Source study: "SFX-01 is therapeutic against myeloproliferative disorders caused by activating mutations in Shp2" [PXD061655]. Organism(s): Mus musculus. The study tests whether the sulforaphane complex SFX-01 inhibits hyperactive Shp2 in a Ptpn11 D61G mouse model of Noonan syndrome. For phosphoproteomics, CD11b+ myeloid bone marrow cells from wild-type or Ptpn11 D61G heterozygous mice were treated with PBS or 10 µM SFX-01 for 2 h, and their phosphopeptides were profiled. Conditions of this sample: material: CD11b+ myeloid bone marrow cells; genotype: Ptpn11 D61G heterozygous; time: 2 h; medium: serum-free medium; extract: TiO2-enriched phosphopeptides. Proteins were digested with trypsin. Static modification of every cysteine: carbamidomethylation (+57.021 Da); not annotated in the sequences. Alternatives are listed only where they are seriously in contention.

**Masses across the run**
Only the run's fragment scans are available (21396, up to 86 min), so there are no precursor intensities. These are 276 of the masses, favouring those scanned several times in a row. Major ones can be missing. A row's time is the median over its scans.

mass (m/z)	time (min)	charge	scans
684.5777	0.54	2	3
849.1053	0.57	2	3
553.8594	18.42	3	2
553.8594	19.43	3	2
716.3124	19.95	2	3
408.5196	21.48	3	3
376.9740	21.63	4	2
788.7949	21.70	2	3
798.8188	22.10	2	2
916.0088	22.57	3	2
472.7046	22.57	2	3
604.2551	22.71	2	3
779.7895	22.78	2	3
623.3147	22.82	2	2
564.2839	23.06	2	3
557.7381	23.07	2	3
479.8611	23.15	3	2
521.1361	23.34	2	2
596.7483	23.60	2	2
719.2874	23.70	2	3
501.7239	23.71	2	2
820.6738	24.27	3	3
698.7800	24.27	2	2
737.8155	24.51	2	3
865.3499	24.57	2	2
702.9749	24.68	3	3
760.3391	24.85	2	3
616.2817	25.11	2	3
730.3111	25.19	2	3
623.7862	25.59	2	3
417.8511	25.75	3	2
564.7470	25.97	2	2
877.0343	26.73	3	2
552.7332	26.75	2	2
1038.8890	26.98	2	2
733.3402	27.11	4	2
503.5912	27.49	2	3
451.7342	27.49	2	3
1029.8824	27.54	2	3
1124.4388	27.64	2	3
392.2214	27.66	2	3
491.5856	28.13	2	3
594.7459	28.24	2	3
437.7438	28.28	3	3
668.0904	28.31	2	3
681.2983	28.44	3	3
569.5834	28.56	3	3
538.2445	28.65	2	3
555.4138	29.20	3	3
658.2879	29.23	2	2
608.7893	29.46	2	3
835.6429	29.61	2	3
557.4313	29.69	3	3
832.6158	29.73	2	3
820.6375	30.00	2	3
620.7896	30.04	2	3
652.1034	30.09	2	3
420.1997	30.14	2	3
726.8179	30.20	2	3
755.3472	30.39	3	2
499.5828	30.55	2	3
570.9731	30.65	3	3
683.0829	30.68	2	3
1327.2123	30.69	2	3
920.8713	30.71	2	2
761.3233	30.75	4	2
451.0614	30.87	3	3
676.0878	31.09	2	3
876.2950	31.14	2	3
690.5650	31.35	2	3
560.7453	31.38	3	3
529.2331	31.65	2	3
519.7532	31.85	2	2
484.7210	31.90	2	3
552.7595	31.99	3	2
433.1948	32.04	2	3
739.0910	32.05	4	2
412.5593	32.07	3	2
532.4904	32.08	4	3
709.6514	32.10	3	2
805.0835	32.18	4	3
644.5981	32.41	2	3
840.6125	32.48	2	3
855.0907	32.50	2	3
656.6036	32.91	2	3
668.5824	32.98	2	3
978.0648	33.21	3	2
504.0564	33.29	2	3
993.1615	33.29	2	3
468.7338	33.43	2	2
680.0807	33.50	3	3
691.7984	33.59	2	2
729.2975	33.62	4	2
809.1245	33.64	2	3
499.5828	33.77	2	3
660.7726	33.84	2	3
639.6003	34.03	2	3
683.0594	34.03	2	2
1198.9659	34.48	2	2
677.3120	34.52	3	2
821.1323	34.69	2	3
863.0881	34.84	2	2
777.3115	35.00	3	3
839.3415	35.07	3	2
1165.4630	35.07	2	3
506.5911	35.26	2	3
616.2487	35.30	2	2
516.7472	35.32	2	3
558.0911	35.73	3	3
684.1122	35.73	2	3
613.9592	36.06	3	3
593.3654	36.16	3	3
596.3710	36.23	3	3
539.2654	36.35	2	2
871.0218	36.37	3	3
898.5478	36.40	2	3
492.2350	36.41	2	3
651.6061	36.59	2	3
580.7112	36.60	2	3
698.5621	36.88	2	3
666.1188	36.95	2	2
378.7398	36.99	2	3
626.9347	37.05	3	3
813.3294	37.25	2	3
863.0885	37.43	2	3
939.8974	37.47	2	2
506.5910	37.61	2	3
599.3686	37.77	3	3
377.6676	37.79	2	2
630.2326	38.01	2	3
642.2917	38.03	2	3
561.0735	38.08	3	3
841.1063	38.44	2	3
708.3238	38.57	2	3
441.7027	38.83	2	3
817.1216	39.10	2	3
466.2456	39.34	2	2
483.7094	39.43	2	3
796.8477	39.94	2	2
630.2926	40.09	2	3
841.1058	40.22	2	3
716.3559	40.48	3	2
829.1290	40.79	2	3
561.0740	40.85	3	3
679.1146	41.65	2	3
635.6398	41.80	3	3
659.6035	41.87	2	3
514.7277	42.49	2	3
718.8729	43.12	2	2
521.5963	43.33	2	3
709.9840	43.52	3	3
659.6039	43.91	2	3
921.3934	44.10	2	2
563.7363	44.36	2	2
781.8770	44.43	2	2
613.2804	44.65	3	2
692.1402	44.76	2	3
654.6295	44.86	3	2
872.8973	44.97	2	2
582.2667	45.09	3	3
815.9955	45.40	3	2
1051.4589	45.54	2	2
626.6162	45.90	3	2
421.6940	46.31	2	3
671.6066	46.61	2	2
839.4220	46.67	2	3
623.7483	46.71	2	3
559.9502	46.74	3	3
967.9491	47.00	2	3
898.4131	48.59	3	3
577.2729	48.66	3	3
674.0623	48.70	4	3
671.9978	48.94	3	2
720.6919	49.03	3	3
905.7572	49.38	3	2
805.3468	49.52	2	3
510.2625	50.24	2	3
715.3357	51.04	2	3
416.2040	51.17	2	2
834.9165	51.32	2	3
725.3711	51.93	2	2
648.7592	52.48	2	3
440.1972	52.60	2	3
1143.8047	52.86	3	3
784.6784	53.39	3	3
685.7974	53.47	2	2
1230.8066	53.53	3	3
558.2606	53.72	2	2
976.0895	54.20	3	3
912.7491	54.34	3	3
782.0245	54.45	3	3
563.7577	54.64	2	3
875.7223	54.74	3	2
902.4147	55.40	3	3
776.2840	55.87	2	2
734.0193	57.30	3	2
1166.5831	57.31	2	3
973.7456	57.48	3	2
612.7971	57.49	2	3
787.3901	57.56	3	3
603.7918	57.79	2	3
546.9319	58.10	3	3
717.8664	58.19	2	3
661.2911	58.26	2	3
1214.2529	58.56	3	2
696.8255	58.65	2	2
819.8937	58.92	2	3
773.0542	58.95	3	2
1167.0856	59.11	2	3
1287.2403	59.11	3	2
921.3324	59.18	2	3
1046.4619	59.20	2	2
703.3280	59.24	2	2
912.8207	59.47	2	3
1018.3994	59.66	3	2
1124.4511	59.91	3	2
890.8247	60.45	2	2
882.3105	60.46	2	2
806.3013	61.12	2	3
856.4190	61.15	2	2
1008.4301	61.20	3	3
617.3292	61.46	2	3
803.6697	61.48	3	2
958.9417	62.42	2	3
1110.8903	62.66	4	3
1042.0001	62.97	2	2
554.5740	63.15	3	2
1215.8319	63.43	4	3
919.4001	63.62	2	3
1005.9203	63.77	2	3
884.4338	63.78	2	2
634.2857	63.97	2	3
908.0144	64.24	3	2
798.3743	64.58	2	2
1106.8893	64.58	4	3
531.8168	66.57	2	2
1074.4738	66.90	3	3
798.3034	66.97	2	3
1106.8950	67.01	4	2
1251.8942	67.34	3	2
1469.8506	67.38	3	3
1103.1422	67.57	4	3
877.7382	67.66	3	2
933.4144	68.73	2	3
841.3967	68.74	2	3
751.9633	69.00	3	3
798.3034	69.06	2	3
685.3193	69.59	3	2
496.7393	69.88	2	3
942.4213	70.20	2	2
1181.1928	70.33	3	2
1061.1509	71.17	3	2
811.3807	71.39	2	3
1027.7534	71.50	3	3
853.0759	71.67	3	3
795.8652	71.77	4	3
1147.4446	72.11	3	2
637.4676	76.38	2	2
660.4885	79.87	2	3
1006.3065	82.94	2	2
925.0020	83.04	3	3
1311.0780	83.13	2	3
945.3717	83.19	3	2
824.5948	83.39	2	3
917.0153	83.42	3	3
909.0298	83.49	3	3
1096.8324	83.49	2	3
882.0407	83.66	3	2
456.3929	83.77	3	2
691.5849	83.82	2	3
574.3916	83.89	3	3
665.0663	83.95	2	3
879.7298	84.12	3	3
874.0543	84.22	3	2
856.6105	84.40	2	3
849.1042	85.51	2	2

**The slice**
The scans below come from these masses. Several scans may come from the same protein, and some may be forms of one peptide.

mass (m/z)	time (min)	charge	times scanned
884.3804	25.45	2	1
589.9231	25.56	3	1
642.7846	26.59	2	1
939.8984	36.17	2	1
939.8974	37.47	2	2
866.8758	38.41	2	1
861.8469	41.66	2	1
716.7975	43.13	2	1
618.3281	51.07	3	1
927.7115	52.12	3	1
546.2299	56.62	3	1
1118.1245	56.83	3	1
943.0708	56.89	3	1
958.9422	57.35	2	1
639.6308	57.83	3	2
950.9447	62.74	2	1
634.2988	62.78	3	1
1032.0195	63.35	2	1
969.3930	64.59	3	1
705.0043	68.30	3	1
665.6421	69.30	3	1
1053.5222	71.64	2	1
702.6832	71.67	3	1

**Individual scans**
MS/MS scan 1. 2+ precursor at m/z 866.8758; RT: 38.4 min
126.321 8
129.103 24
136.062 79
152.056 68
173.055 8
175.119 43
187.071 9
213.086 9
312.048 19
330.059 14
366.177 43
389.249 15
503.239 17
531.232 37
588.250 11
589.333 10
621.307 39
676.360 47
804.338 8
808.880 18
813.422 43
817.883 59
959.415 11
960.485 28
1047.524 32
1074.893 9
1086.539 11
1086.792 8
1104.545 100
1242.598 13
Identified fragments: 175.119 (y1 +R) | 389.249 (y3 +TL) | 589.333 (y5 +AE) | 676.360 (y6 +S) | 813.422 (y7 +H) | 960.485 (y8 +F) | 1047.524 (y9 +S) | 1104.545 (y10 +G) | 621.307 (y11(2+) +H) | 1086.539 (y10-H2O) | 531.232 (b5-H3PO4) | 588.250 (b6-H3PO4) | 959.415 (b9-H3PO4) | 817.883 (precursor-H3PO4(2+))
Top candidate: [-17.0265]-QNS[+79.9663]VHGSFHSAETLR (near certain)
Source protein: BMP-2-inducible protein kinase (Bmp2k, Q91Z96)

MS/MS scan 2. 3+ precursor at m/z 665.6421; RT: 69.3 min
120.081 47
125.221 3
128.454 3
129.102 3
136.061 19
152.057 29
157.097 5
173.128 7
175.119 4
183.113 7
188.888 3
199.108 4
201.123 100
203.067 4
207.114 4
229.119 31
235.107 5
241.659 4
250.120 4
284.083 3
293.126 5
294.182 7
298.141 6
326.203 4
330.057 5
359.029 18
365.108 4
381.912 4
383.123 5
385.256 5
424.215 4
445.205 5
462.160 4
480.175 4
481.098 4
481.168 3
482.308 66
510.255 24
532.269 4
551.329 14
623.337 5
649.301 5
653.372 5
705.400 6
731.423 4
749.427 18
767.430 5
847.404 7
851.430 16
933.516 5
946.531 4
Identified fragments: 175.119 (y1 +R) | 385.256 (y3 +PL) | 482.308 (y4 +P) | 241.659 (y4(2+)) | 649.301 (y5 +S[+79.9663]) | 847.404 (y7 +PT) | 424.215 (y7(2+)) | 229.119 (b2 +DL) | 551.329 (y5-H3PO4) | 749.427 (y7-H3PO4) | 933.516 (y9-H3PO4) | 445.205 (b4-H2O) | 201.123 (a2) | 199.108 (int. PT) | 203.067 (int. DS) | 207.114 (int. FS-CO) | 235.107 (int. FS) | 120.081 (imm. F)
Top candidate: DLFSLDSEGPSPTS[+79.9663]PPLR (very likely)
Source protein: PAXIP1-associated glutamate-rich protein 1A (Pagr1a, Q99L02)

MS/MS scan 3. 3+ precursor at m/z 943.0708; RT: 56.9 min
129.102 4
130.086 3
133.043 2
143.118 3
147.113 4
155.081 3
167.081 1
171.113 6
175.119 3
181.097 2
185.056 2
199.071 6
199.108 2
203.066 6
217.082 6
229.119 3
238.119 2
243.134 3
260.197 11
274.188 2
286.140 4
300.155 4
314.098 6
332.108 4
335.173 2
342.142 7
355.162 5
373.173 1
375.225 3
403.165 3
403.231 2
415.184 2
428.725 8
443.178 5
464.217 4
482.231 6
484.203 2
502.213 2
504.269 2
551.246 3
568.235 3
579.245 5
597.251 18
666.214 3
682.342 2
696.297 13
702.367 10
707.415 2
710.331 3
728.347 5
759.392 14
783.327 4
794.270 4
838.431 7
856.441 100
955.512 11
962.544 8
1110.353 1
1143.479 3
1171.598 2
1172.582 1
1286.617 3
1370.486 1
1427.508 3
Identified fragments: 147.113 (y1 +K) | 260.197 (y2 +L) | 375.225 (y3 +D) | 504.269 (y4 +E) | 702.367 (y6 +PT) | 759.392 (y7 +G) | 856.441 (y8 +P) | 428.725 (y8(2+)) | 955.512 (y9 +V) | 1171.598 (y11 +SE) | 1286.617 (y12 +D) | 666.214 (b6) | 794.270 (b7 +Q) | 1370.486 (b12) | 1427.508 (b13 +G) | 129.102 (y1-H2O) | 130.086 (y1-NH3) | 838.431 (y8-H2O) | 342.142 (b4-H3PO4) | 568.235 (b6-H3PO4) | 696.297 (b7-H3PO4) | 783.327 (b8-H3PO4) | 1110.353 (b10-H2O) | 1143.479 (b11-H3PO4) | 143.118 (int. GL-CO) | 155.081 (int. PG) | 171.113 (int. GL) | 181.097 (int. PT-H2O) | 185.056 (int. DS-H2O) | 199.071 (int. SE-H2O) | 199.108 (int. PT) | 203.066 (int. DS) | 217.082 (int. SE) | 229.119 (int. LD) | 243.134 (int. LE) | 286.140 (int. GLD) | 300.155 (int. LEG) | 314.098 (int. DSE-H2O) | 332.108 (int. DSE) | 355.162 (int. PEQ) | 373.173 (int. GLDS) | 403.165 (int. CLE) | 415.184 (int. EGLD) | 443.178 (int. PTED) | 597.251 (int. PGPTED) | 133.043 (imm. C(cam))
Top candidate: ASNS[+79.9663]PEQSSCLEGLDSEVPGPTEDLK at M+1 (very likely) or AS[+79.9663]NSPEQSSCLEGLDSEVPGPTEDLK at M+1 (long shot)
Source protein: Leucine-rich repeat flightless-interacting protein 1 (Lrrfip1, Q3UZ39)

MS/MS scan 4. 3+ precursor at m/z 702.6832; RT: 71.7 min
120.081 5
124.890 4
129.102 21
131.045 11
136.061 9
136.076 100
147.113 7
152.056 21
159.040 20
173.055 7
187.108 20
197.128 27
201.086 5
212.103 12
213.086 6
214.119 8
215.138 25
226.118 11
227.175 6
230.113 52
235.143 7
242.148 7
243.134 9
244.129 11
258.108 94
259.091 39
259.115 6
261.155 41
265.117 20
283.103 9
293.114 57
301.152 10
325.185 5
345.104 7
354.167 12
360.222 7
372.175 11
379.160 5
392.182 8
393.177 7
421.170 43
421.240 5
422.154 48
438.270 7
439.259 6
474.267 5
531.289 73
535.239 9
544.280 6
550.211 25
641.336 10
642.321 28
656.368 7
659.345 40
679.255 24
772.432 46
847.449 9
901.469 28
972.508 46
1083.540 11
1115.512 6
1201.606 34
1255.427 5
Identified fragments: 147.113 (y1 +K) | 261.155 (y2 +N) | 360.222 (y3 +V) | 474.267 (y4 +N) | 531.289 (y5 +G) | 659.345 (y6 +Q) | 772.432 (y7 +I) | 901.469 (y8 +E) | 972.508 (y9 +A) | 1201.606 (y11 +TQ) | 159.040 (b1 +[+43.0058]-D) | 258.108 (b2 +V) | 421.170 (b3 +Y) | 550.211 (b4 +E) | 679.255 (b5 +E) | 129.102 (y1-H2O) | 244.129 (y2-NH3) | 642.321 (y6-NH3) | 1083.540 (y10-NH3) | 131.045 (a1) | 230.113 (a2) | 393.177 (a3) | 197.128 (int. LT-H2O) | 201.086 (int. AE) | 214.119 (int. NV) | 215.138 (int. LT) | 227.175 (int. LL) | 242.148 (int. IQ) | 243.134 (int. EL) | 259.091 (int. EE) | 265.117 (int. YE-CO) | 293.114 (int. YE) | 301.152 (int. TQA) | 354.167 (int. EEL-H2O) | 372.175 (int. EEL) | 392.182 (int. VYE) | 422.154 (int. YEE) | 535.239 (int. YEEL) | 136.076 (imm. Y)
Top candidate: [+43.0058]-DVYEELLTQAEIQGNVNK (very likely)
Source protein: Ras GTPase-activating-like protein IQGAP1 (Iqgap1, Q9JKF1)

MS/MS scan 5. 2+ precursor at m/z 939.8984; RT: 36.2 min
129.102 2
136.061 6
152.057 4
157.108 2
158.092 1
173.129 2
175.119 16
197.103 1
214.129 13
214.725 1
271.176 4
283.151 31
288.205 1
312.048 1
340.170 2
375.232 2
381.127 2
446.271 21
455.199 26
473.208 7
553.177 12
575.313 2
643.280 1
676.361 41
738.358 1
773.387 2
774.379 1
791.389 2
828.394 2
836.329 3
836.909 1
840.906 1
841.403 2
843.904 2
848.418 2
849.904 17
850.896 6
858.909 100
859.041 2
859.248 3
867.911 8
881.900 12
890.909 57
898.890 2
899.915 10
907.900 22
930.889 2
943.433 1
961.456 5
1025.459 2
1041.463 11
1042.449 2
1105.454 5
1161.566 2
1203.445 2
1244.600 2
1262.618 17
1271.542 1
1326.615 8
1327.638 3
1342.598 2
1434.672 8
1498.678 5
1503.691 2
Identified fragments: 175.119 (y1 +R) | 288.205 (y2 +I) | 375.232 (y3 +S) | 446.271 (y4 +A) | 575.313 (y5 +E) | 676.361 (y6 +T) | 791.389 (y7 +D) | 1025.459 (y9 +SM[+15.9949]) | 1326.615 (y12 +TSI) | 1498.678 (y14 +GD) | 214.129 (b2 +RG) | 381.127 (b3 +S[+79.9663]) | 553.177 (b5 +GD) | 1203.445 (b11) | 157.108 (y1-H2O) | 158.092 (y1-NH3) | 271.176 (y2-NH3) | 773.387 (y7-H2O) | 961.456 (y9-CH4SO) | 1161.566 (y11-CH4SO) | 1262.618 (y12-CH4SO) | 1434.672 (y14-CH4SO) | 197.103 (b2-NH3) | 283.151 (b3-H3PO4) | 340.170 (b4-H3PO4) | 455.199 (b5-H3PO4) | 643.280 (b7-H3PO4) | 836.329 (b8-H2O) | 1105.454 (b11-H3PO4) | 890.909 (precursor-H3PO4(2+)) | 907.900 (precursor-CH4SO(2+)) | 930.889 (precursor-H2O(2+))
Top candidate: RGS[+79.9663]GDTSISM[+15.9949]DTEASIR (near certain)
Source protein: Leucine-rich repeat flightless-interacting protein 1 (Lrrfip1, Q3UZ39)

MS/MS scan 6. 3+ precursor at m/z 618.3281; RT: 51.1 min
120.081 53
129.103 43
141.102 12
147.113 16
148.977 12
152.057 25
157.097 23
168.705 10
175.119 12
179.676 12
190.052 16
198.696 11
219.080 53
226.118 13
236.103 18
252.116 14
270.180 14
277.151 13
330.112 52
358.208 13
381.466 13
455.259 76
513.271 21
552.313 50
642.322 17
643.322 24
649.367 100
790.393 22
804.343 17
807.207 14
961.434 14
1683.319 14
Identified fragments: 147.113 (y1 +K) | 358.208 (y4 +PGG) | 455.259 (y5 +P) | 552.313 (y6 +P) | 649.367 (y7 +P) | 129.103 (y1-H2O) | 642.322 (b13-H2O(2+))
Top candidate: ARPTSAGGLS[+79.9663]LLPPPPGGK (likely) or ARPTS[+79.9663]AGGLSLLPPPPGGK (long shot)
Source protein: Adaptin ear-binding coat-associated protein 2 (Necap2, Q9D1J1)

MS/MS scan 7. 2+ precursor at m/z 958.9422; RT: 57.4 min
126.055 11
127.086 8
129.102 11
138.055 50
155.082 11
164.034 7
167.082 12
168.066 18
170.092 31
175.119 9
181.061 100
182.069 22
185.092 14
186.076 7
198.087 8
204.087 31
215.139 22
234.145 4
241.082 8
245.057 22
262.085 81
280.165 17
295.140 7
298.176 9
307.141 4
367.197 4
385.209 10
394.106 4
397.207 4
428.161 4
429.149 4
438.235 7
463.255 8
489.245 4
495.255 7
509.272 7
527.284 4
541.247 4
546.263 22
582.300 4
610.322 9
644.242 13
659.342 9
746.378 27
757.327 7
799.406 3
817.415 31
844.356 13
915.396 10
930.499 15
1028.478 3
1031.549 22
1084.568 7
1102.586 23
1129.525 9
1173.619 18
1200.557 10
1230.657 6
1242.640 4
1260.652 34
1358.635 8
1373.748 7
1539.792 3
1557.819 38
Identified fragments: 175.119 (y1 +R) | 429.149 (y3 +SS[+79.9663]) | 644.242 (y6 +GGT) | 757.327 (y7 +L) | 844.356 (y8 +S) | 915.396 (y9 +A) | 1028.478 (y10 +L) | 1129.525 (y11 +T) | 1200.557 (y12 +A) | 1358.635 (y14 +SA) | 262.085 (b2 +NM[+15.9949]) | 489.245 (y5-H3PO4) | 546.263 (y6-H3PO4) | 659.342 (y7-H3PO4) | 746.378 (y8-H3PO4) | 817.415 (y9-H3PO4) | 930.499 (y10-H3PO4) | 1031.549 (y11-H3PO4) | 1102.586 (y12-H3PO4) | 1173.619 (y13-H3PO4) | 1260.652 (y14-H3PO4) | 1373.748 (y15-H3PO4) | 1557.819 (y17-H3PO4) | 198.087 (b2-CH4SO) | 245.057 (b2-NH3) | 295.140 (b3-CH4SO) | 428.161 (b4-H2O) | 495.255 (b5-CH4SO) | 541.247 (b5-H2O) | 167.082 (int. PS-H2O) | 185.092 (int. PS) | 215.139 (int. TL) | 280.165 (int. PSL-H2O) | 298.176 (int. PSL) | 385.209 (int. PSLS) | 527.284 (int. PSLSAA)
Top candidate: NM[+15.9949]PSLSAATLASLGGTSS[+79.9663]R (toss-up) or NM[+15.9949]PSLSAATLASLGGTS[+79.9663]SR (toss-up) or NM[+15.9949]PSLSAATLASLGGT[+79.9663]SSR (long shot)
Source protein: Leucine-rich repeat flightless-interacting protein 1 (Lrrfip1, Q3UZ39)

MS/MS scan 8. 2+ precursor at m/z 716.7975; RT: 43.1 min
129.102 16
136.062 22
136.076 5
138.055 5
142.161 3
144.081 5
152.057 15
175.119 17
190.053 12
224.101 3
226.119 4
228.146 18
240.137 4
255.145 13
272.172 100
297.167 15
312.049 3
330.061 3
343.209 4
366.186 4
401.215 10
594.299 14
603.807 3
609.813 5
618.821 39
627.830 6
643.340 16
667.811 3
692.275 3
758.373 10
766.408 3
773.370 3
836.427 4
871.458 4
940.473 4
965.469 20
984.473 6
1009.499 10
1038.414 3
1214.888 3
Identified fragments: 175.119 (y1 +R) | 272.172 (y2 +P) | 401.215 (y3 +E) | 643.340 (y5 +LE) | 758.373 (y6 +D) | 871.458 (y7 +L) | 228.146 (b2 +RA) | 255.145 (y2-NH3) | 940.473 (y8-H3PO4) | 297.167 (b3-H3PO4) | 692.275 (b6-H3PO4) | 667.811 (precursor-H3PO4(2+))
Top candidate: RAS[+79.9663]S[+79.9663]LDLEEPR (near certain)
Source protein: SH3 domain and tetratricopeptide repeats 1 (Sh3tc1, G3X9F6)

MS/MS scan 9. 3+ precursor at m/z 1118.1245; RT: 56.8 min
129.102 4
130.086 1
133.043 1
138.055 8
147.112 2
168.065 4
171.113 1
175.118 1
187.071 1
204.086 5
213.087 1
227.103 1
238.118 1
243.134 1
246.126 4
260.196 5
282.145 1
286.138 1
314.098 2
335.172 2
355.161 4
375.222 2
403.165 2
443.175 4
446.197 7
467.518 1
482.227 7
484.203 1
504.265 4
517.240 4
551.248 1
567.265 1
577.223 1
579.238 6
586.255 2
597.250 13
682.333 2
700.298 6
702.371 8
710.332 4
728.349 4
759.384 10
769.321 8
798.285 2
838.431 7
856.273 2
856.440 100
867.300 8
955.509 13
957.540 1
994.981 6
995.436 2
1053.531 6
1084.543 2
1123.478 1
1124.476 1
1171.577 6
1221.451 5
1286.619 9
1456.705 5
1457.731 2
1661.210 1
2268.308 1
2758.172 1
Identified fragments: 147.112 (y1 +K) | 260.196 (y2 +L) | 375.222 (y3 +D) | 504.265 (y4 +E) | 702.371 (y6 +PT) | 759.384 (y7 +G) | 856.440 (y8 +P) | 955.509 (y9 +V) | 1084.543 (y10 +E) | 1171.577 (y11 +S) | 1286.619 (y12 +D) | 1456.705 (y14 +GL) | 446.197 (b4) | 517.240 (b5 +A) | 798.285 (b7 +S[+79.9663]N) | 129.102 (y1-H2O) | 130.086 (y1-NH3) | 838.431 (y8-H2O) | 586.255 (b6-H3PO4) | 700.298 (b7-H3PO4) | 867.300 (b8-H3PO4) | 1221.451 (b11-H3PO4) | 171.113 (int. GL) | 187.071 (int. EG) | 227.103 (int. PE) | 243.134 (int. LE) | 286.138 (int. GLD) | 355.161 (int. PEQ) | 403.165 (int. CLE) | 443.175 (int. PTED) | 482.227 (int. PGPTE) | 597.250 (int. PGPTED) | 133.043 (imm. C(cam))
Top candidate: SDSRAS[+79.9663]NS[+79.9663]PEQSSCLEGLDSEVPGPTEDLK at M+1 (very likely)
Source protein: Leucine-rich repeat flightless-interacting protein 1 (Lrrfip1, Q3UZ39)

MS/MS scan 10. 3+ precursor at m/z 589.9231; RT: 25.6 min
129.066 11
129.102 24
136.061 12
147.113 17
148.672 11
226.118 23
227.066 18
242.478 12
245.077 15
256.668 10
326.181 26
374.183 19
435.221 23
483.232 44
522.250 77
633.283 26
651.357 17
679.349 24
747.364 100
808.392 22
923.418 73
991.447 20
Identified fragments: 147.113 (y1 +K) | 435.221 (y5) | 522.250 (y6 +S) | 747.364 (y8 +PQ) | 374.183 (y8(2+)) | 991.447 (y10 +ED) | 129.066 (b2 +AG) | 129.102 (y1-H2O) | 633.283 (y7-NH3) | 483.232 (b5-H3PO4) | 679.349 (b7-H3PO4) | 808.392 (b8-H3PO4) | 923.418 (b9-H3PO4) | 226.118 (int. PQ) | 227.066 (int. ED-H2O) | 245.077 (int. ED)
Top candidate: AGS[+79.9663]REPVEDPQSGSSGK (near certain)
Source protein: Leucine-rich repeat flightless-interacting protein 1 (Lrrfip1, Q3UZ39)

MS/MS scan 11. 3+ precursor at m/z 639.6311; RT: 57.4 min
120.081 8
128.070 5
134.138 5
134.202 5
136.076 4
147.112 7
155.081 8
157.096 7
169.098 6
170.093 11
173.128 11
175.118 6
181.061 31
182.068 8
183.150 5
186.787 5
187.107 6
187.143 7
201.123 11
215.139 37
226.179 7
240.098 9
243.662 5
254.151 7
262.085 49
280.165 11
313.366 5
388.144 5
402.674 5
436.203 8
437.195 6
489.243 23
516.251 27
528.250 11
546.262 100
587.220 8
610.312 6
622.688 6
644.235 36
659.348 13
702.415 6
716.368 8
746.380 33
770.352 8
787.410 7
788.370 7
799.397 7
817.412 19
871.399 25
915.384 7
Identified fragments: 175.118 (y1 +R) | 587.220 (y5) | 644.235 (y6 +G) | 915.384 (y9 +ASL) | 262.085 (b2 +NM[+15.9949]) | 788.370 (b8) | 489.243 (y5-H3PO4) | 546.262 (y6-H3PO4) | 659.348 (y7-H3PO4) | 746.380 (y8-H3PO4) | 817.412 (y9-H3PO4) | 770.352 (b8-H2O) | 871.399 (b9-H2O) | 173.128 (int. SL-CO) | 187.143 (int. TL-CO) | 201.123 (int. SL) | 215.139 (int. TL)
Top candidate: NM[+15.9949]PSLSAATLASLGGTSS[+79.9663]R (toss-up) or NM[+15.9949]PSLSAATLASLGGTS[+79.9663]SR (long shot) or NM[+15.9949]PSLSAATLASLGGT[+79.9663]SSR (long shot)
Source protein: Leucine-rich repeat flightless-interacting protein 1 (Lrrfip1, Q3UZ39)

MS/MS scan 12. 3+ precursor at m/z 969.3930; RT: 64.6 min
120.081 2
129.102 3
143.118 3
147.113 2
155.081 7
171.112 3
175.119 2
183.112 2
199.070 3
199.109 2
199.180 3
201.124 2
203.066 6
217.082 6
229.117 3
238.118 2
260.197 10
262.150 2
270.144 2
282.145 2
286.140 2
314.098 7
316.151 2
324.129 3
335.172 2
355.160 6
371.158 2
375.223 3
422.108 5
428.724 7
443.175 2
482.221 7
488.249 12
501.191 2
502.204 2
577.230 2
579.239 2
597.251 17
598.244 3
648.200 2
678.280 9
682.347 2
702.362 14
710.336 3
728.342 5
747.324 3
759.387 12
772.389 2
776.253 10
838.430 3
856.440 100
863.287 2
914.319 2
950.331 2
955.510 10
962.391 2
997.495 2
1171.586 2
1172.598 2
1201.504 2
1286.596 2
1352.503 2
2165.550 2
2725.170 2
Identified fragments: 147.113 (y1 +K) | 260.197 (y2 +L) | 375.223 (y3 +D) | 702.362 (y6 +PTE) | 759.387 (y7 +G) | 856.440 (y8 +P) | 428.724 (y8(2+)) | 955.510 (y9 +V) | 1171.586 (y11 +SE) | 129.102 (y1-H2O) | 838.430 (y8-H2O) | 422.108 (b4-H3PO4) | 648.200 (b6-H3PO4) | 776.253 (b7-H3PO4) | 863.287 (b8-H3PO4) | 950.331 (b9-H3PO4) | 143.118 (int. GL-CO) | 155.081 (int. PG) | 171.112 (int. GL) | 199.070 (int. SE-H2O) | 199.109 (int. PT) | 201.124 (int. LD-CO) | 203.066 (int. DS) | 217.082 (int. SE) | 229.117 (int. LD) | 286.140 (int. GLD) | 316.151 (int. LDS) | 355.160 (int. PEQ) | 443.175 (int. PTED) | 482.221 (int. PGPTE) | 597.251 (int. PGPTED) | 1172.598 (y11 iso1)
Top candidate: AS[+79.9663]NS[+79.9663]PEQSSCLEGLDSEVPGPTEDLK (very likely)
Source protein: Leucine-rich repeat flightless-interacting protein 1 (Lrrfip1, Q3UZ39)

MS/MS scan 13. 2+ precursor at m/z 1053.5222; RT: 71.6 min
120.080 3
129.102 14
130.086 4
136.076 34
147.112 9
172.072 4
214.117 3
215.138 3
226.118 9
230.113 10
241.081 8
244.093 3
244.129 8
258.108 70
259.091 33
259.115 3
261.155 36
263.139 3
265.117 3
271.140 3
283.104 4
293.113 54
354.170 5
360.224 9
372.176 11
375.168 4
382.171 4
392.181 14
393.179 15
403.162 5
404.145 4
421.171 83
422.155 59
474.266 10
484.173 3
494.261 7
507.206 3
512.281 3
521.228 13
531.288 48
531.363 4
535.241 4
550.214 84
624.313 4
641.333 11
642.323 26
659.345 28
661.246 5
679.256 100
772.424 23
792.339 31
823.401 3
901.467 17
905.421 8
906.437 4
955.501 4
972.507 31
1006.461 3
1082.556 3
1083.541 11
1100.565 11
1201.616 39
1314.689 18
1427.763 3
The same neutral mass as scan 4, in a different charge state and at about the same time. Recurring here: scan 4's y3, y4, y5, y6, y7, y8, y9 and y11.
Identified fragments: 147.112 (y1 +K) | 261.155 (y2 +N) | 360.224 (y3 +V) | 474.266 (y4 +N) | 531.288 (y5 +G) | 659.345 (y6 +Q) | 772.424 (y7 +I) | 901.467 (y8 +E) | 972.507 (y9 +A) | 1100.565 (y10 +Q) | 1201.616 (y11 +T) | 1314.689 (y12 +L) | 258.108 (b2 +[+43.0058]-DV) | 421.171 (b3 +Y) | 550.214 (b4 +E) | 679.256 (b5 +E) | 792.339 (b6 +L) | 905.421 (b7 +L) | 1006.461 (b8 +T) | 129.102 (y1-H2O) | 130.086 (y1-NH3) | 244.129 (y2-NH3) | 642.323 (y6-NH3) | 1082.556 (y10-H2O) | 1083.541 (y10-NH3) | 403.162 (b3-H2O) | 661.246 (b5-H2O) | 230.113 (a2) | 393.179 (a3) | 172.072 (int. GN) | 214.117 (int. NV) | 215.138 (int. LT) | 241.081 (int. EE-H2O) | 259.091 (int. EE) | 263.139 (int. VY) | 265.117 (int. YE-CO) | 271.140 (int. GNV) | 293.113 (int. YE) | 372.176 (int. EEL) | 392.181 (int. VYE) | 404.145 (int. YEE-H2O) | 422.155 (int. YEE) | 535.241 (int. YEEL) | 136.076 (imm. Y)
Top candidate: [+43.0058]-DVYEELLTQAEIQGNVNK (very likely)
Source protein: Ras GTPase-activating-like protein IQGAP1 (Iqgap1, Q9JKF1)

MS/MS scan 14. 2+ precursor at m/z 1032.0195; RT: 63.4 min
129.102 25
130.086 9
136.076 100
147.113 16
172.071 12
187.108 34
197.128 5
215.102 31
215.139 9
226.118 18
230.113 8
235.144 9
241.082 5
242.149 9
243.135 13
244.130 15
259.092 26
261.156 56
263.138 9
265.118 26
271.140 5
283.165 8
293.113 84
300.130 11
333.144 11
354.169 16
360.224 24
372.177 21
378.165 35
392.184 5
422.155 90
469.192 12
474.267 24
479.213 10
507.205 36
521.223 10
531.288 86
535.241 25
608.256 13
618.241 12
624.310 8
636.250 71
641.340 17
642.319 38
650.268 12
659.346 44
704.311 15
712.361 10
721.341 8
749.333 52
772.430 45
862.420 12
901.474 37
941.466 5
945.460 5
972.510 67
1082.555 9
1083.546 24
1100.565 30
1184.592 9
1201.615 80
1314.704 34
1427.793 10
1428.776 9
Relative to scan 4, this peptide measures about 43.00 Da lighter. Recurring here: scan 4's y3, y4, y5, y6, y7, y8, y9 and y11. Moved by the same mass: scan 4's b2 to 215.102, b3 to 378.165, b4 to 507.205, b5 to 636.250.
Identified fragments: 147.113 (y1 +K) | 261.156 (y2 +N) | 360.224 (y3 +V) | 474.267 (y4 +N) | 531.288 (y5 +G) | 659.346 (y6 +Q) | 772.430 (y7 +I) | 901.474 (y8 +E) | 972.510 (y9 +A) | 1100.565 (y10 +Q) | 1201.615 (y11 +T) | 1314.704 (y12 +L) | 1427.793 (y13 +L) | 215.102 (b2 +DV) | 378.165 (b3 +Y) | 507.205 (b4 +E) | 636.250 (b5 +E) | 749.333 (b6 +L) | 862.420 (b7 +L) | 129.102 (y1-H2O) | 130.086 (y1-NH3) | 244.130 (y2-NH3) | 642.319 (y6-NH3) | 1082.555 (y10-H2O) | 1083.546 (y10-NH3) | 1184.592 (y11-NH3) | 618.241 (b5-H2O) | 945.460 (b8-H2O) | 187.108 (a2) | 479.213 (a4) | 608.256 (a5) | 721.341 (a6) | 172.071 (int. GN) | 197.128 (int. LT-H2O) | 215.139 (int. LT) | 230.113 (int. TQ) | 235.144 (int. VY-CO) | 241.082 (int. EE-H2O) | 242.149 (int. IQ) | 243.135 (int. EL) | 259.092 (int. EE) | 263.138 (int. VY) | 265.118 (int. YE-CO) | 271.140 (int. GNV) | 293.113 (int. YE) | 300.130 (int. QGN) | 372.177 (int. EEL) | 392.184 (int. VYE) | 422.155 (int. YEE) | 521.223 (int. VYEE) | 535.241 (int. YEEL) | 136.076 (imm. Y)
Top candidate: DVYEELLTQAEIQGNVNK (near certain)
Source protein: Ras GTPase-activating-like protein IQGAP1 (Iqgap1, Q9JKF1)

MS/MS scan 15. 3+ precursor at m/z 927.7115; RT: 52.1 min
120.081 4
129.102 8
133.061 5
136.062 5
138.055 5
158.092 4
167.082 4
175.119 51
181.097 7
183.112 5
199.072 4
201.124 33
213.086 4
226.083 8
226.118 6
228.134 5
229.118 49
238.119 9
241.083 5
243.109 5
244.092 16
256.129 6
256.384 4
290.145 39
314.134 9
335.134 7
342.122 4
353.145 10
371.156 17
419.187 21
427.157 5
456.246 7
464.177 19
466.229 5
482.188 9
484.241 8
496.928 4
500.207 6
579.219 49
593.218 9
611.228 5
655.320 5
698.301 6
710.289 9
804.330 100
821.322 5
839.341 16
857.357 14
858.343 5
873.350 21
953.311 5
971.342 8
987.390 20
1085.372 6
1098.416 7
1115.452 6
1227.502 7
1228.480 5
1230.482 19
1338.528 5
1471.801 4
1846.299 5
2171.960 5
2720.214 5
Identified fragments: 175.119 (y1 +R) | 290.145 (y2 +D) | 419.187 (y3 +E) | 579.219 (y4 +C) | 804.330 (y6 +PQ) | 1085.372 (y8 +NS[+79.9663]) | 229.118 (b2 +VE) | 857.357 (b8) | 1227.502 (b12) | 158.092 (y1-NH3) | 873.350 (y7-H3PO4) | 953.311 (y7-H2O) | 987.390 (y8-H3PO4) | 1115.452 (y9-H3PO4) | 1230.482 (y10-H3PO4) | 839.341 (b8-H2O) | 201.124 (a2) | 226.118 (int. PQ) | 238.119 (int. GPT-H2O) | 243.109 (int. QN) | 244.092 (int. DQ) | 256.129 (int. GPT) | 314.134 (int. PTD) | 371.156 (int. DGPT)
Top candidate: VEEDGPTEGPTDILDQNS[+79.9663]PQCEDR (near certain)
Source protein: Leucine-rich repeat flightless-interacting protein 1 (Lrrfip1, Q3UZ39)

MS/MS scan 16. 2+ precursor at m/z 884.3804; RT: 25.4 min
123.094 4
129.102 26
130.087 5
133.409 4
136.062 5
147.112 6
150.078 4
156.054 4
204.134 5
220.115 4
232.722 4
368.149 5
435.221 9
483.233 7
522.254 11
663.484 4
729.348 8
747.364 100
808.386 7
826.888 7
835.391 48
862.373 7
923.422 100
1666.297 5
The same neutral mass as scan 10, in a different charge state and at about the same time. The peaks in common include that scan's y1, y5, y6 and y8.
Identified fragments: 147.112 (y1 +K) | 204.134 (y2 +G) | 435.221 (y5 +GSS) | 522.254 (y6 +S) | 747.364 (y8 +PQ) | 129.102 (y1-H2O) | 130.087 (y1-NH3) | 729.348 (y8-H2O) | 483.233 (b5-H3PO4) | 808.386 (b8-H3PO4) | 923.422 (b9-H3PO4) | 835.391 (precursor-H3PO4(2+))
Top candidate: AGS[+79.9663]REPVEDPQSGSSGK (very likely)
Source protein: Leucine-rich repeat flightless-interacting protein 1 (Lrrfip1, Q3UZ39)

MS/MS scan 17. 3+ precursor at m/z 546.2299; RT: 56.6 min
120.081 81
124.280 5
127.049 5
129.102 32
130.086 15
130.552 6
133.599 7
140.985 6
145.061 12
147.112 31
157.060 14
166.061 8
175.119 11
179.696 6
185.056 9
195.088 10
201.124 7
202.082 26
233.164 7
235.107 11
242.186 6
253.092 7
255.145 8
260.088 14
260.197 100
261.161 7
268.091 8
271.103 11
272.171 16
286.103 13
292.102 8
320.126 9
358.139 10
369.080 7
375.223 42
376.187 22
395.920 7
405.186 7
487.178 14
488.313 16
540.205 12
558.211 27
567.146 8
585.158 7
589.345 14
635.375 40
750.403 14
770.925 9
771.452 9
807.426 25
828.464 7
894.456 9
Identified fragments: 147.112 (y1 +K) | 260.197 (y2 +L) | 375.223 (y3 +D) | 488.313 (y4 +L) | 635.375 (y5 +F) | 750.403 (y6 +D) | 807.426 (y7 +G) | 894.456 (y8 +S) | 202.082 (b2 +SN) | 369.080 (b3 +S[+79.9663]) | 585.158 (b5 +SE) | 129.102 (y1-H2O) | 130.086 (y1-NH3) | 242.186 (y2-H2O) | 185.056 (b2-NH3) | 271.103 (b3-H3PO4) | 358.139 (b4-H3PO4) | 487.178 (b5-H3PO4) | 567.146 (b5-H2O) | 558.211 (b6-H3PO4) | 127.049 (int. SG-H2O) | 145.061 (int. SG) | 233.164 (int. FL-CO) | 260.088 (int. SGD) | 261.161 (int. FL) | 320.126 (int. GDF) | 376.187 (int. DFL) | 120.081 (imm. F)
Top candidate: SNS[+79.9663]SEASSGDFLDLK (very likely) or SNSS[+79.9663]EASSGDFLDLK (long shot)
Source protein: Jupiter microtubule associated homolog 1 (Jpt1, P97825)

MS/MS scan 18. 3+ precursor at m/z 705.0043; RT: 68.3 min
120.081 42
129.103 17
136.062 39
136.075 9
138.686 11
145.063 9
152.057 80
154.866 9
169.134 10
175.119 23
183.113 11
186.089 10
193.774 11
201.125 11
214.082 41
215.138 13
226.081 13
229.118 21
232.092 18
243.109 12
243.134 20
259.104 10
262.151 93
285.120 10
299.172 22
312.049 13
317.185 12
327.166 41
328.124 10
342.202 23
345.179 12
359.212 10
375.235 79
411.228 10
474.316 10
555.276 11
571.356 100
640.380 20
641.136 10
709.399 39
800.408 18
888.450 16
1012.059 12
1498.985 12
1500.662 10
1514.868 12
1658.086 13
Identified fragments: 175.119 (y1 +R) | 262.151 (y2 +S) | 375.235 (y3 +L) | 571.356 (y5 +PV) | 145.063 (b2 +SG) | 232.092 (b3 +S) | 345.179 (b4 +I) | 640.380 (y6-H3PO4) | 800.408 (y7-H3PO4) | 214.082 (b3-H2O) | 327.166 (b4-H2O) | 555.276 (b6-H2O) | 317.185 (a4) | 183.113 (int. SI-H2O) | 186.089 (int. AGG) | 201.125 (int. SI) | 215.138 (int. EL-CO) | 229.118 (int. VE) | 243.109 (int. AGGG) | 243.134 (int. EL) | 259.104 (int. GGGS) | 299.172 (int. LAGG) | 342.202 (int. IVE)
Top candidate: SGSIVELLAGGGSSCS[+79.9663]PVLSR (very likely)
Source protein: Huntingtin (Htt, P42859)

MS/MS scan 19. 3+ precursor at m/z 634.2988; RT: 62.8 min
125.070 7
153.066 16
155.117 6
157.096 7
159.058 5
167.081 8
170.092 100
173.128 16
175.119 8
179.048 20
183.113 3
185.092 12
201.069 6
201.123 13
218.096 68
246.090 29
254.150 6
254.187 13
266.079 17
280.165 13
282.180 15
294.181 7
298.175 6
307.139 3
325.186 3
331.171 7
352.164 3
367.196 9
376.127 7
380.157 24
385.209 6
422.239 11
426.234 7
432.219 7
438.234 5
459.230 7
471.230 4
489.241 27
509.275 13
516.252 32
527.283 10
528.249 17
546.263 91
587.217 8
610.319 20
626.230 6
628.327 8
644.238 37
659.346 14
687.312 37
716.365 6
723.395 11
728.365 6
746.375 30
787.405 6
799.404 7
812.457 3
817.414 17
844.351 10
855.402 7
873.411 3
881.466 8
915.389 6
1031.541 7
Identified fragments: 175.119 (y1 +R) | 587.217 (y5) | 644.238 (y6 +G) | 844.351 (y8 +SL) | 915.389 (y9 +A) | 246.090 (b2 +NM) | 873.411 (b9) | 331.171 (y3-H3PO4) | 432.219 (y4-H3PO4) | 489.241 (y5-H3PO4) | 546.263 (y6-H3PO4) | 626.230 (y6-H2O) | 659.346 (y7-H3PO4) | 746.375 (y8-H3PO4) | 817.414 (y9-H3PO4) | 1031.541 (y11-H3PO4) | 855.402 (b9-H2O) | 218.096 (a2) | 157.096 (int. PS-CO) | 167.081 (int. PS-H2O) | 173.128 (int. SL-CO) | 183.113 (int. SL-H2O) | 185.092 (int. PS) | 201.123 (int. SL) | 280.165 (int. PSL-H2O) | 298.175 (int. PSL) | 385.209 (int. PSLS) | 527.283 (int. PSLSAA)
Top candidate: NMPSLSAATLASLGGTSS[+79.9663]R (toss-up) or NMPSLSAATLASLGGTS[+79.9663]SR (toss-up)
Source protein: Leucine-rich repeat flightless-interacting protein 1 (Lrrfip1, Q3UZ39)

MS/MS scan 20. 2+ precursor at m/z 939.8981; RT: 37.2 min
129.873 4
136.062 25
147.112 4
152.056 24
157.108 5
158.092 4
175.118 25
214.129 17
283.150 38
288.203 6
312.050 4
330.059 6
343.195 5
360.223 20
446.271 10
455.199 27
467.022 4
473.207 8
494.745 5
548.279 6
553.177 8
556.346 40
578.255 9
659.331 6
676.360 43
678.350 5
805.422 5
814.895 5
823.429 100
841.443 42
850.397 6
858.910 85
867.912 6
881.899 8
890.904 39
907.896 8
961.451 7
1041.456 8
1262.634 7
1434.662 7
Same precursor as scan 5. Recurring here: scan 5's b2, b5, y1, y2, y4 and y6.
Identified fragments: 175.118 (y1 +R) | 288.203 (y2 +I) | 446.271 (y4 +AS) | 676.360 (y6 +TE) | 214.129 (b2 +RG) | 553.177 (b5 +S[+79.9663]GD) | 157.108 (y1-H2O) | 158.092 (y1-NH3) | 659.331 (y6-NH3) | 961.451 (y9-CH4SO) | 1434.662 (y14-CH4SO) | 283.150 (b3-H3PO4) | 455.199 (b5-H3PO4) | 890.904 (precursor-H3PO4(2+)) | 907.896 (precursor-CH4SO(2+))
Top candidate: RGS[+79.9663]GDTSISM[+15.9949]DTEASIR (very likely)
Source protein: Leucine-rich repeat flightless-interacting protein 1 (Lrrfip1, Q3UZ39)

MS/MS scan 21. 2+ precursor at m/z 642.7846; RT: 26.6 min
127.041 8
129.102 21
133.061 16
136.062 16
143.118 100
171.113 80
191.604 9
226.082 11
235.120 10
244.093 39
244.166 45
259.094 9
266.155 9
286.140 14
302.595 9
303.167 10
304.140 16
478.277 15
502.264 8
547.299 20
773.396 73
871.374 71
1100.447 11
Identified fragments: 244.166 (y2 +PK) | 478.277 (y4 +PH) | 871.374 (y7 +PES[+79.9663]) | 171.113 (b2 +GL) | 286.140 (b3 +D) | 129.102 (y1-H2O) | 547.299 (y5-H3PO4) | 773.396 (y7-H3PO4) | 143.118 (a2) | 235.120 (int. PH) | 244.093 (int. DQ)
Top candidate: GLDQPES[+79.9663]PHPK (near certain)
Source protein: General transcription factor 3C polypeptide 2 (Gtf3c2, Q8BL74)

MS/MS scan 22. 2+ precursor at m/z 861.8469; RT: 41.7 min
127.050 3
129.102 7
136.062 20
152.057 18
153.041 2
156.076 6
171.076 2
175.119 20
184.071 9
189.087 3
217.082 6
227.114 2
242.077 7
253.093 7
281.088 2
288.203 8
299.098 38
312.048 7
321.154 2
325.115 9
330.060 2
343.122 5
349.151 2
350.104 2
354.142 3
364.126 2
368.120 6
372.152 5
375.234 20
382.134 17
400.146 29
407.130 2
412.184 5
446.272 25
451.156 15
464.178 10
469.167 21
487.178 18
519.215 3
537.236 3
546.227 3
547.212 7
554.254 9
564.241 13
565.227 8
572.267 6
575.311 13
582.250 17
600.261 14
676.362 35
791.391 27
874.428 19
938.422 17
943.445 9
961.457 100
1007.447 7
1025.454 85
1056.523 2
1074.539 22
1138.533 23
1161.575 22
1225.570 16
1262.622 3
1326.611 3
Relative to scan 20, this peptide measures about 156.10 Da lighter. The peaks in common include that scan's y1, y2, y4 and y6.
Identified fragments: 175.119 (y1 +R) | 288.203 (y2 +I) | 375.234 (y3 +S) | 446.272 (y4 +A) | 575.311 (y5 +E) | 676.362 (y6 +T) | 791.391 (y7 +D) | 938.422 (y8 +M[+15.9949]) | 1025.454 (y9 +S) | 1138.533 (y10 +I) | 1225.570 (y11 +S) | 1326.611 (y12 +T) | 874.428 (y8-CH4SO) | 961.457 (y9-CH4SO) | 1007.447 (y9-H2O) | 1074.539 (y10-CH4SO) | 1161.575 (y11-CH4SO) | 1262.622 (y12-CH4SO) | 127.050 (b2-H3PO4) | 184.071 (b3-H3PO4) | 299.098 (b4-H3PO4) | 400.146 (b5-H3PO4) | 487.178 (b6-H3PO4) | 600.261 (b7-H3PO4) | 171.076 (int. TS-H2O) | 189.087 (int. TS) | 217.082 (int. DT)
Top candidate: GS[+79.9663]GDTSISM[+15.9949]DTEASIR (near certain)
Source protein: Leucine-rich repeat flightless-interacting protein 1 (Lrrfip1, Q3UZ39)

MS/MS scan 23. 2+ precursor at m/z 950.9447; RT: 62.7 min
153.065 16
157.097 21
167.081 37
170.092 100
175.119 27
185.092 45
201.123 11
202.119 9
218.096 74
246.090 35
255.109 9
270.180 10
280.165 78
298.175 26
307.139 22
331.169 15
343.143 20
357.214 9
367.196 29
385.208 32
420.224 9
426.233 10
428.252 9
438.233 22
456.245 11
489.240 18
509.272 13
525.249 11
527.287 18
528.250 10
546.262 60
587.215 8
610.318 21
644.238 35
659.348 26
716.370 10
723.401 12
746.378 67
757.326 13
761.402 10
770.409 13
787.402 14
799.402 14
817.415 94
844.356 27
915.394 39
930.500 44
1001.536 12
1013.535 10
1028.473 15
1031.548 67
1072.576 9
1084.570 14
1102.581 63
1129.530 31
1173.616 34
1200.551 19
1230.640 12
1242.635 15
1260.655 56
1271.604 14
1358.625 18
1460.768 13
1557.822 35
Identified fragments: 175.119 (y1 +R) | 587.215 (y5) | 644.238 (y6 +G) | 757.326 (y7 +L) | 844.356 (y8 +S) | 915.394 (y9 +A) | 1028.473 (y10 +L) | 1129.530 (y11 +T) | 1200.551 (y12 +A) | 1271.604 (y13 +A) | 1358.625 (y14 +S) | 246.090 (b2 +NM) | 343.143 (b3 +P) | 331.169 (y3-H3PO4) | 489.240 (y5-H3PO4) | 546.262 (y6-H3PO4) | 659.348 (y7-H3PO4) | 746.378 (y8-H3PO4) | 817.415 (y9-H3PO4) | 930.500 (y10-H3PO4) | 1031.548 (y11-H3PO4) | 1102.581 (y12-H3PO4) | 1173.616 (y13-H3PO4) | 1260.655 (y14-H3PO4) | 1460.768 (y16-H3PO4) | 1557.822 (y17-H3PO4) | 525.249 (b5-H2O) | 218.096 (a2) | 157.097 (int. PS-CO) | 167.081 (int. PS-H2O) | 185.092 (int. PS) | 201.123 (int. SL) | 280.165 (int. PSL-H2O) | 298.175 (int. PSL) | 357.214 (int. AATL) | 385.208 (int. PSLS) | 456.245 (int. PSLSA)
Top candidate: NMPSLSAATLASLGGTSS[+79.9663]R (toss-up) or NMPSLSAATLASLGGTS[+79.9663]SR (toss-up)
Source protein: Leucine-rich repeat flightless-interacting protein 1 (Lrrfip1, Q3UZ39)

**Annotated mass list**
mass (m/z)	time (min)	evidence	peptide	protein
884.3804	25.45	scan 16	AGS[+79.9663]REPVEDPQSGSSGK	Lrrfip1
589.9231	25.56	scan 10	AGS[+79.9663]REPVEDPQSGSSGK	Lrrfip1
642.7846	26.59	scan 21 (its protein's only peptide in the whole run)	GLDQPES[+79.9663]PHPK	Gtf3c2 (rests on one peptide)
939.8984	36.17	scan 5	RGS[+79.9663]GDTSISM[+15.9949]DTEASIR	Lrrfip1
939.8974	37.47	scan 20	RGS[+79.9663]GDTSISM[+15.9949]DTEASIR	Lrrfip1
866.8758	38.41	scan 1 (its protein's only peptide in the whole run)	[-17.0265]-QNS[+79.9663]VHGSFHSAETLR	Bmp2k (rests on one peptide)
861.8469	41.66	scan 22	GS[+79.9663]GDTSISM[+15.9949]DTEASIR	Lrrfip1
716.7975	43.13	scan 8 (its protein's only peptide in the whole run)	RAS[+79.9663]S[+79.9663]LDLEEPR	Sh3tc1 (rests on one peptide)
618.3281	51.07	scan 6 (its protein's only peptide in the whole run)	ARPTSAGGLS[+79.9663]LLPPPPGGK (site uncertain)	Necap2 (rests on one peptide)
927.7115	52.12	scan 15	VEEDGPTEGPTDILDQNS[+79.9663]PQCEDR	Lrrfip1
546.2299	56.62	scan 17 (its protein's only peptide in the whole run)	SNS[+79.9663]SEASSGDFLDLK (site uncertain)	Jpt1 (rests on one peptide)
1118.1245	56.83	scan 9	SDSRAS[+79.9663]NS[+79.9663]PEQSSCLEGLDSEVPGPTEDLK at M+1	Lrrfip1
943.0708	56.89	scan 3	ASNS[+79.9663]PEQSSCLEGLDSEVPGPTEDLK at M+1 (site uncertain)	Lrrfip1
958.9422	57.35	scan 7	NM[+15.9949]PSLSAATLASLGGTSS[+79.9663]R (site uncertain)	Lrrfip1
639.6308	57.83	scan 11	NM[+15.9949]PSLSAATLASLGGTSS[+79.9663]R (site uncertain)	Lrrfip1
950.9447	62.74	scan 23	NMPSLSAATLASLGGTSS[+79.9663]R (site uncertain)	Lrrfip1
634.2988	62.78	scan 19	NMPSLSAATLASLGGTSS[+79.9663]R (site uncertain)	Lrrfip1
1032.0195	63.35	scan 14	DVYEELLTQAEIQGNVNK	Iqgap1
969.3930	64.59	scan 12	AS[+79.9663]NS[+79.9663]PEQSSCLEGLDSEVPGPTEDLK	Lrrfip1
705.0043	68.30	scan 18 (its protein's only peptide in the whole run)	SGSIVELLAGGGSSCS[+79.9663]PVLSR	Htt (rests on one peptide)
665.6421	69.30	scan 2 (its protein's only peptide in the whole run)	DLFSLDSEGPSPTS[+79.9663]PPLR	Pagr1a (rests on one peptide)
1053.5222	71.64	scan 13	[+43.0058]-DVYEELLTQAEIQGNVNK	Iqgap1
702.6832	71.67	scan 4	[+43.0058]-DVYEELLTQAEIQGNVNK	Iqgap1

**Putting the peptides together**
- Scans 3, 5, 7, 9, 10, 11, 12, 15, 16, 19, 20, 22 and 23: 7 peptides of Leucine-rich repeat flightless-interacting protein 1 (Lrrfip1, Q3UZ39). These scans cover residues 67-102, 341-370, 612-628 and 632-655 of its 729 residues.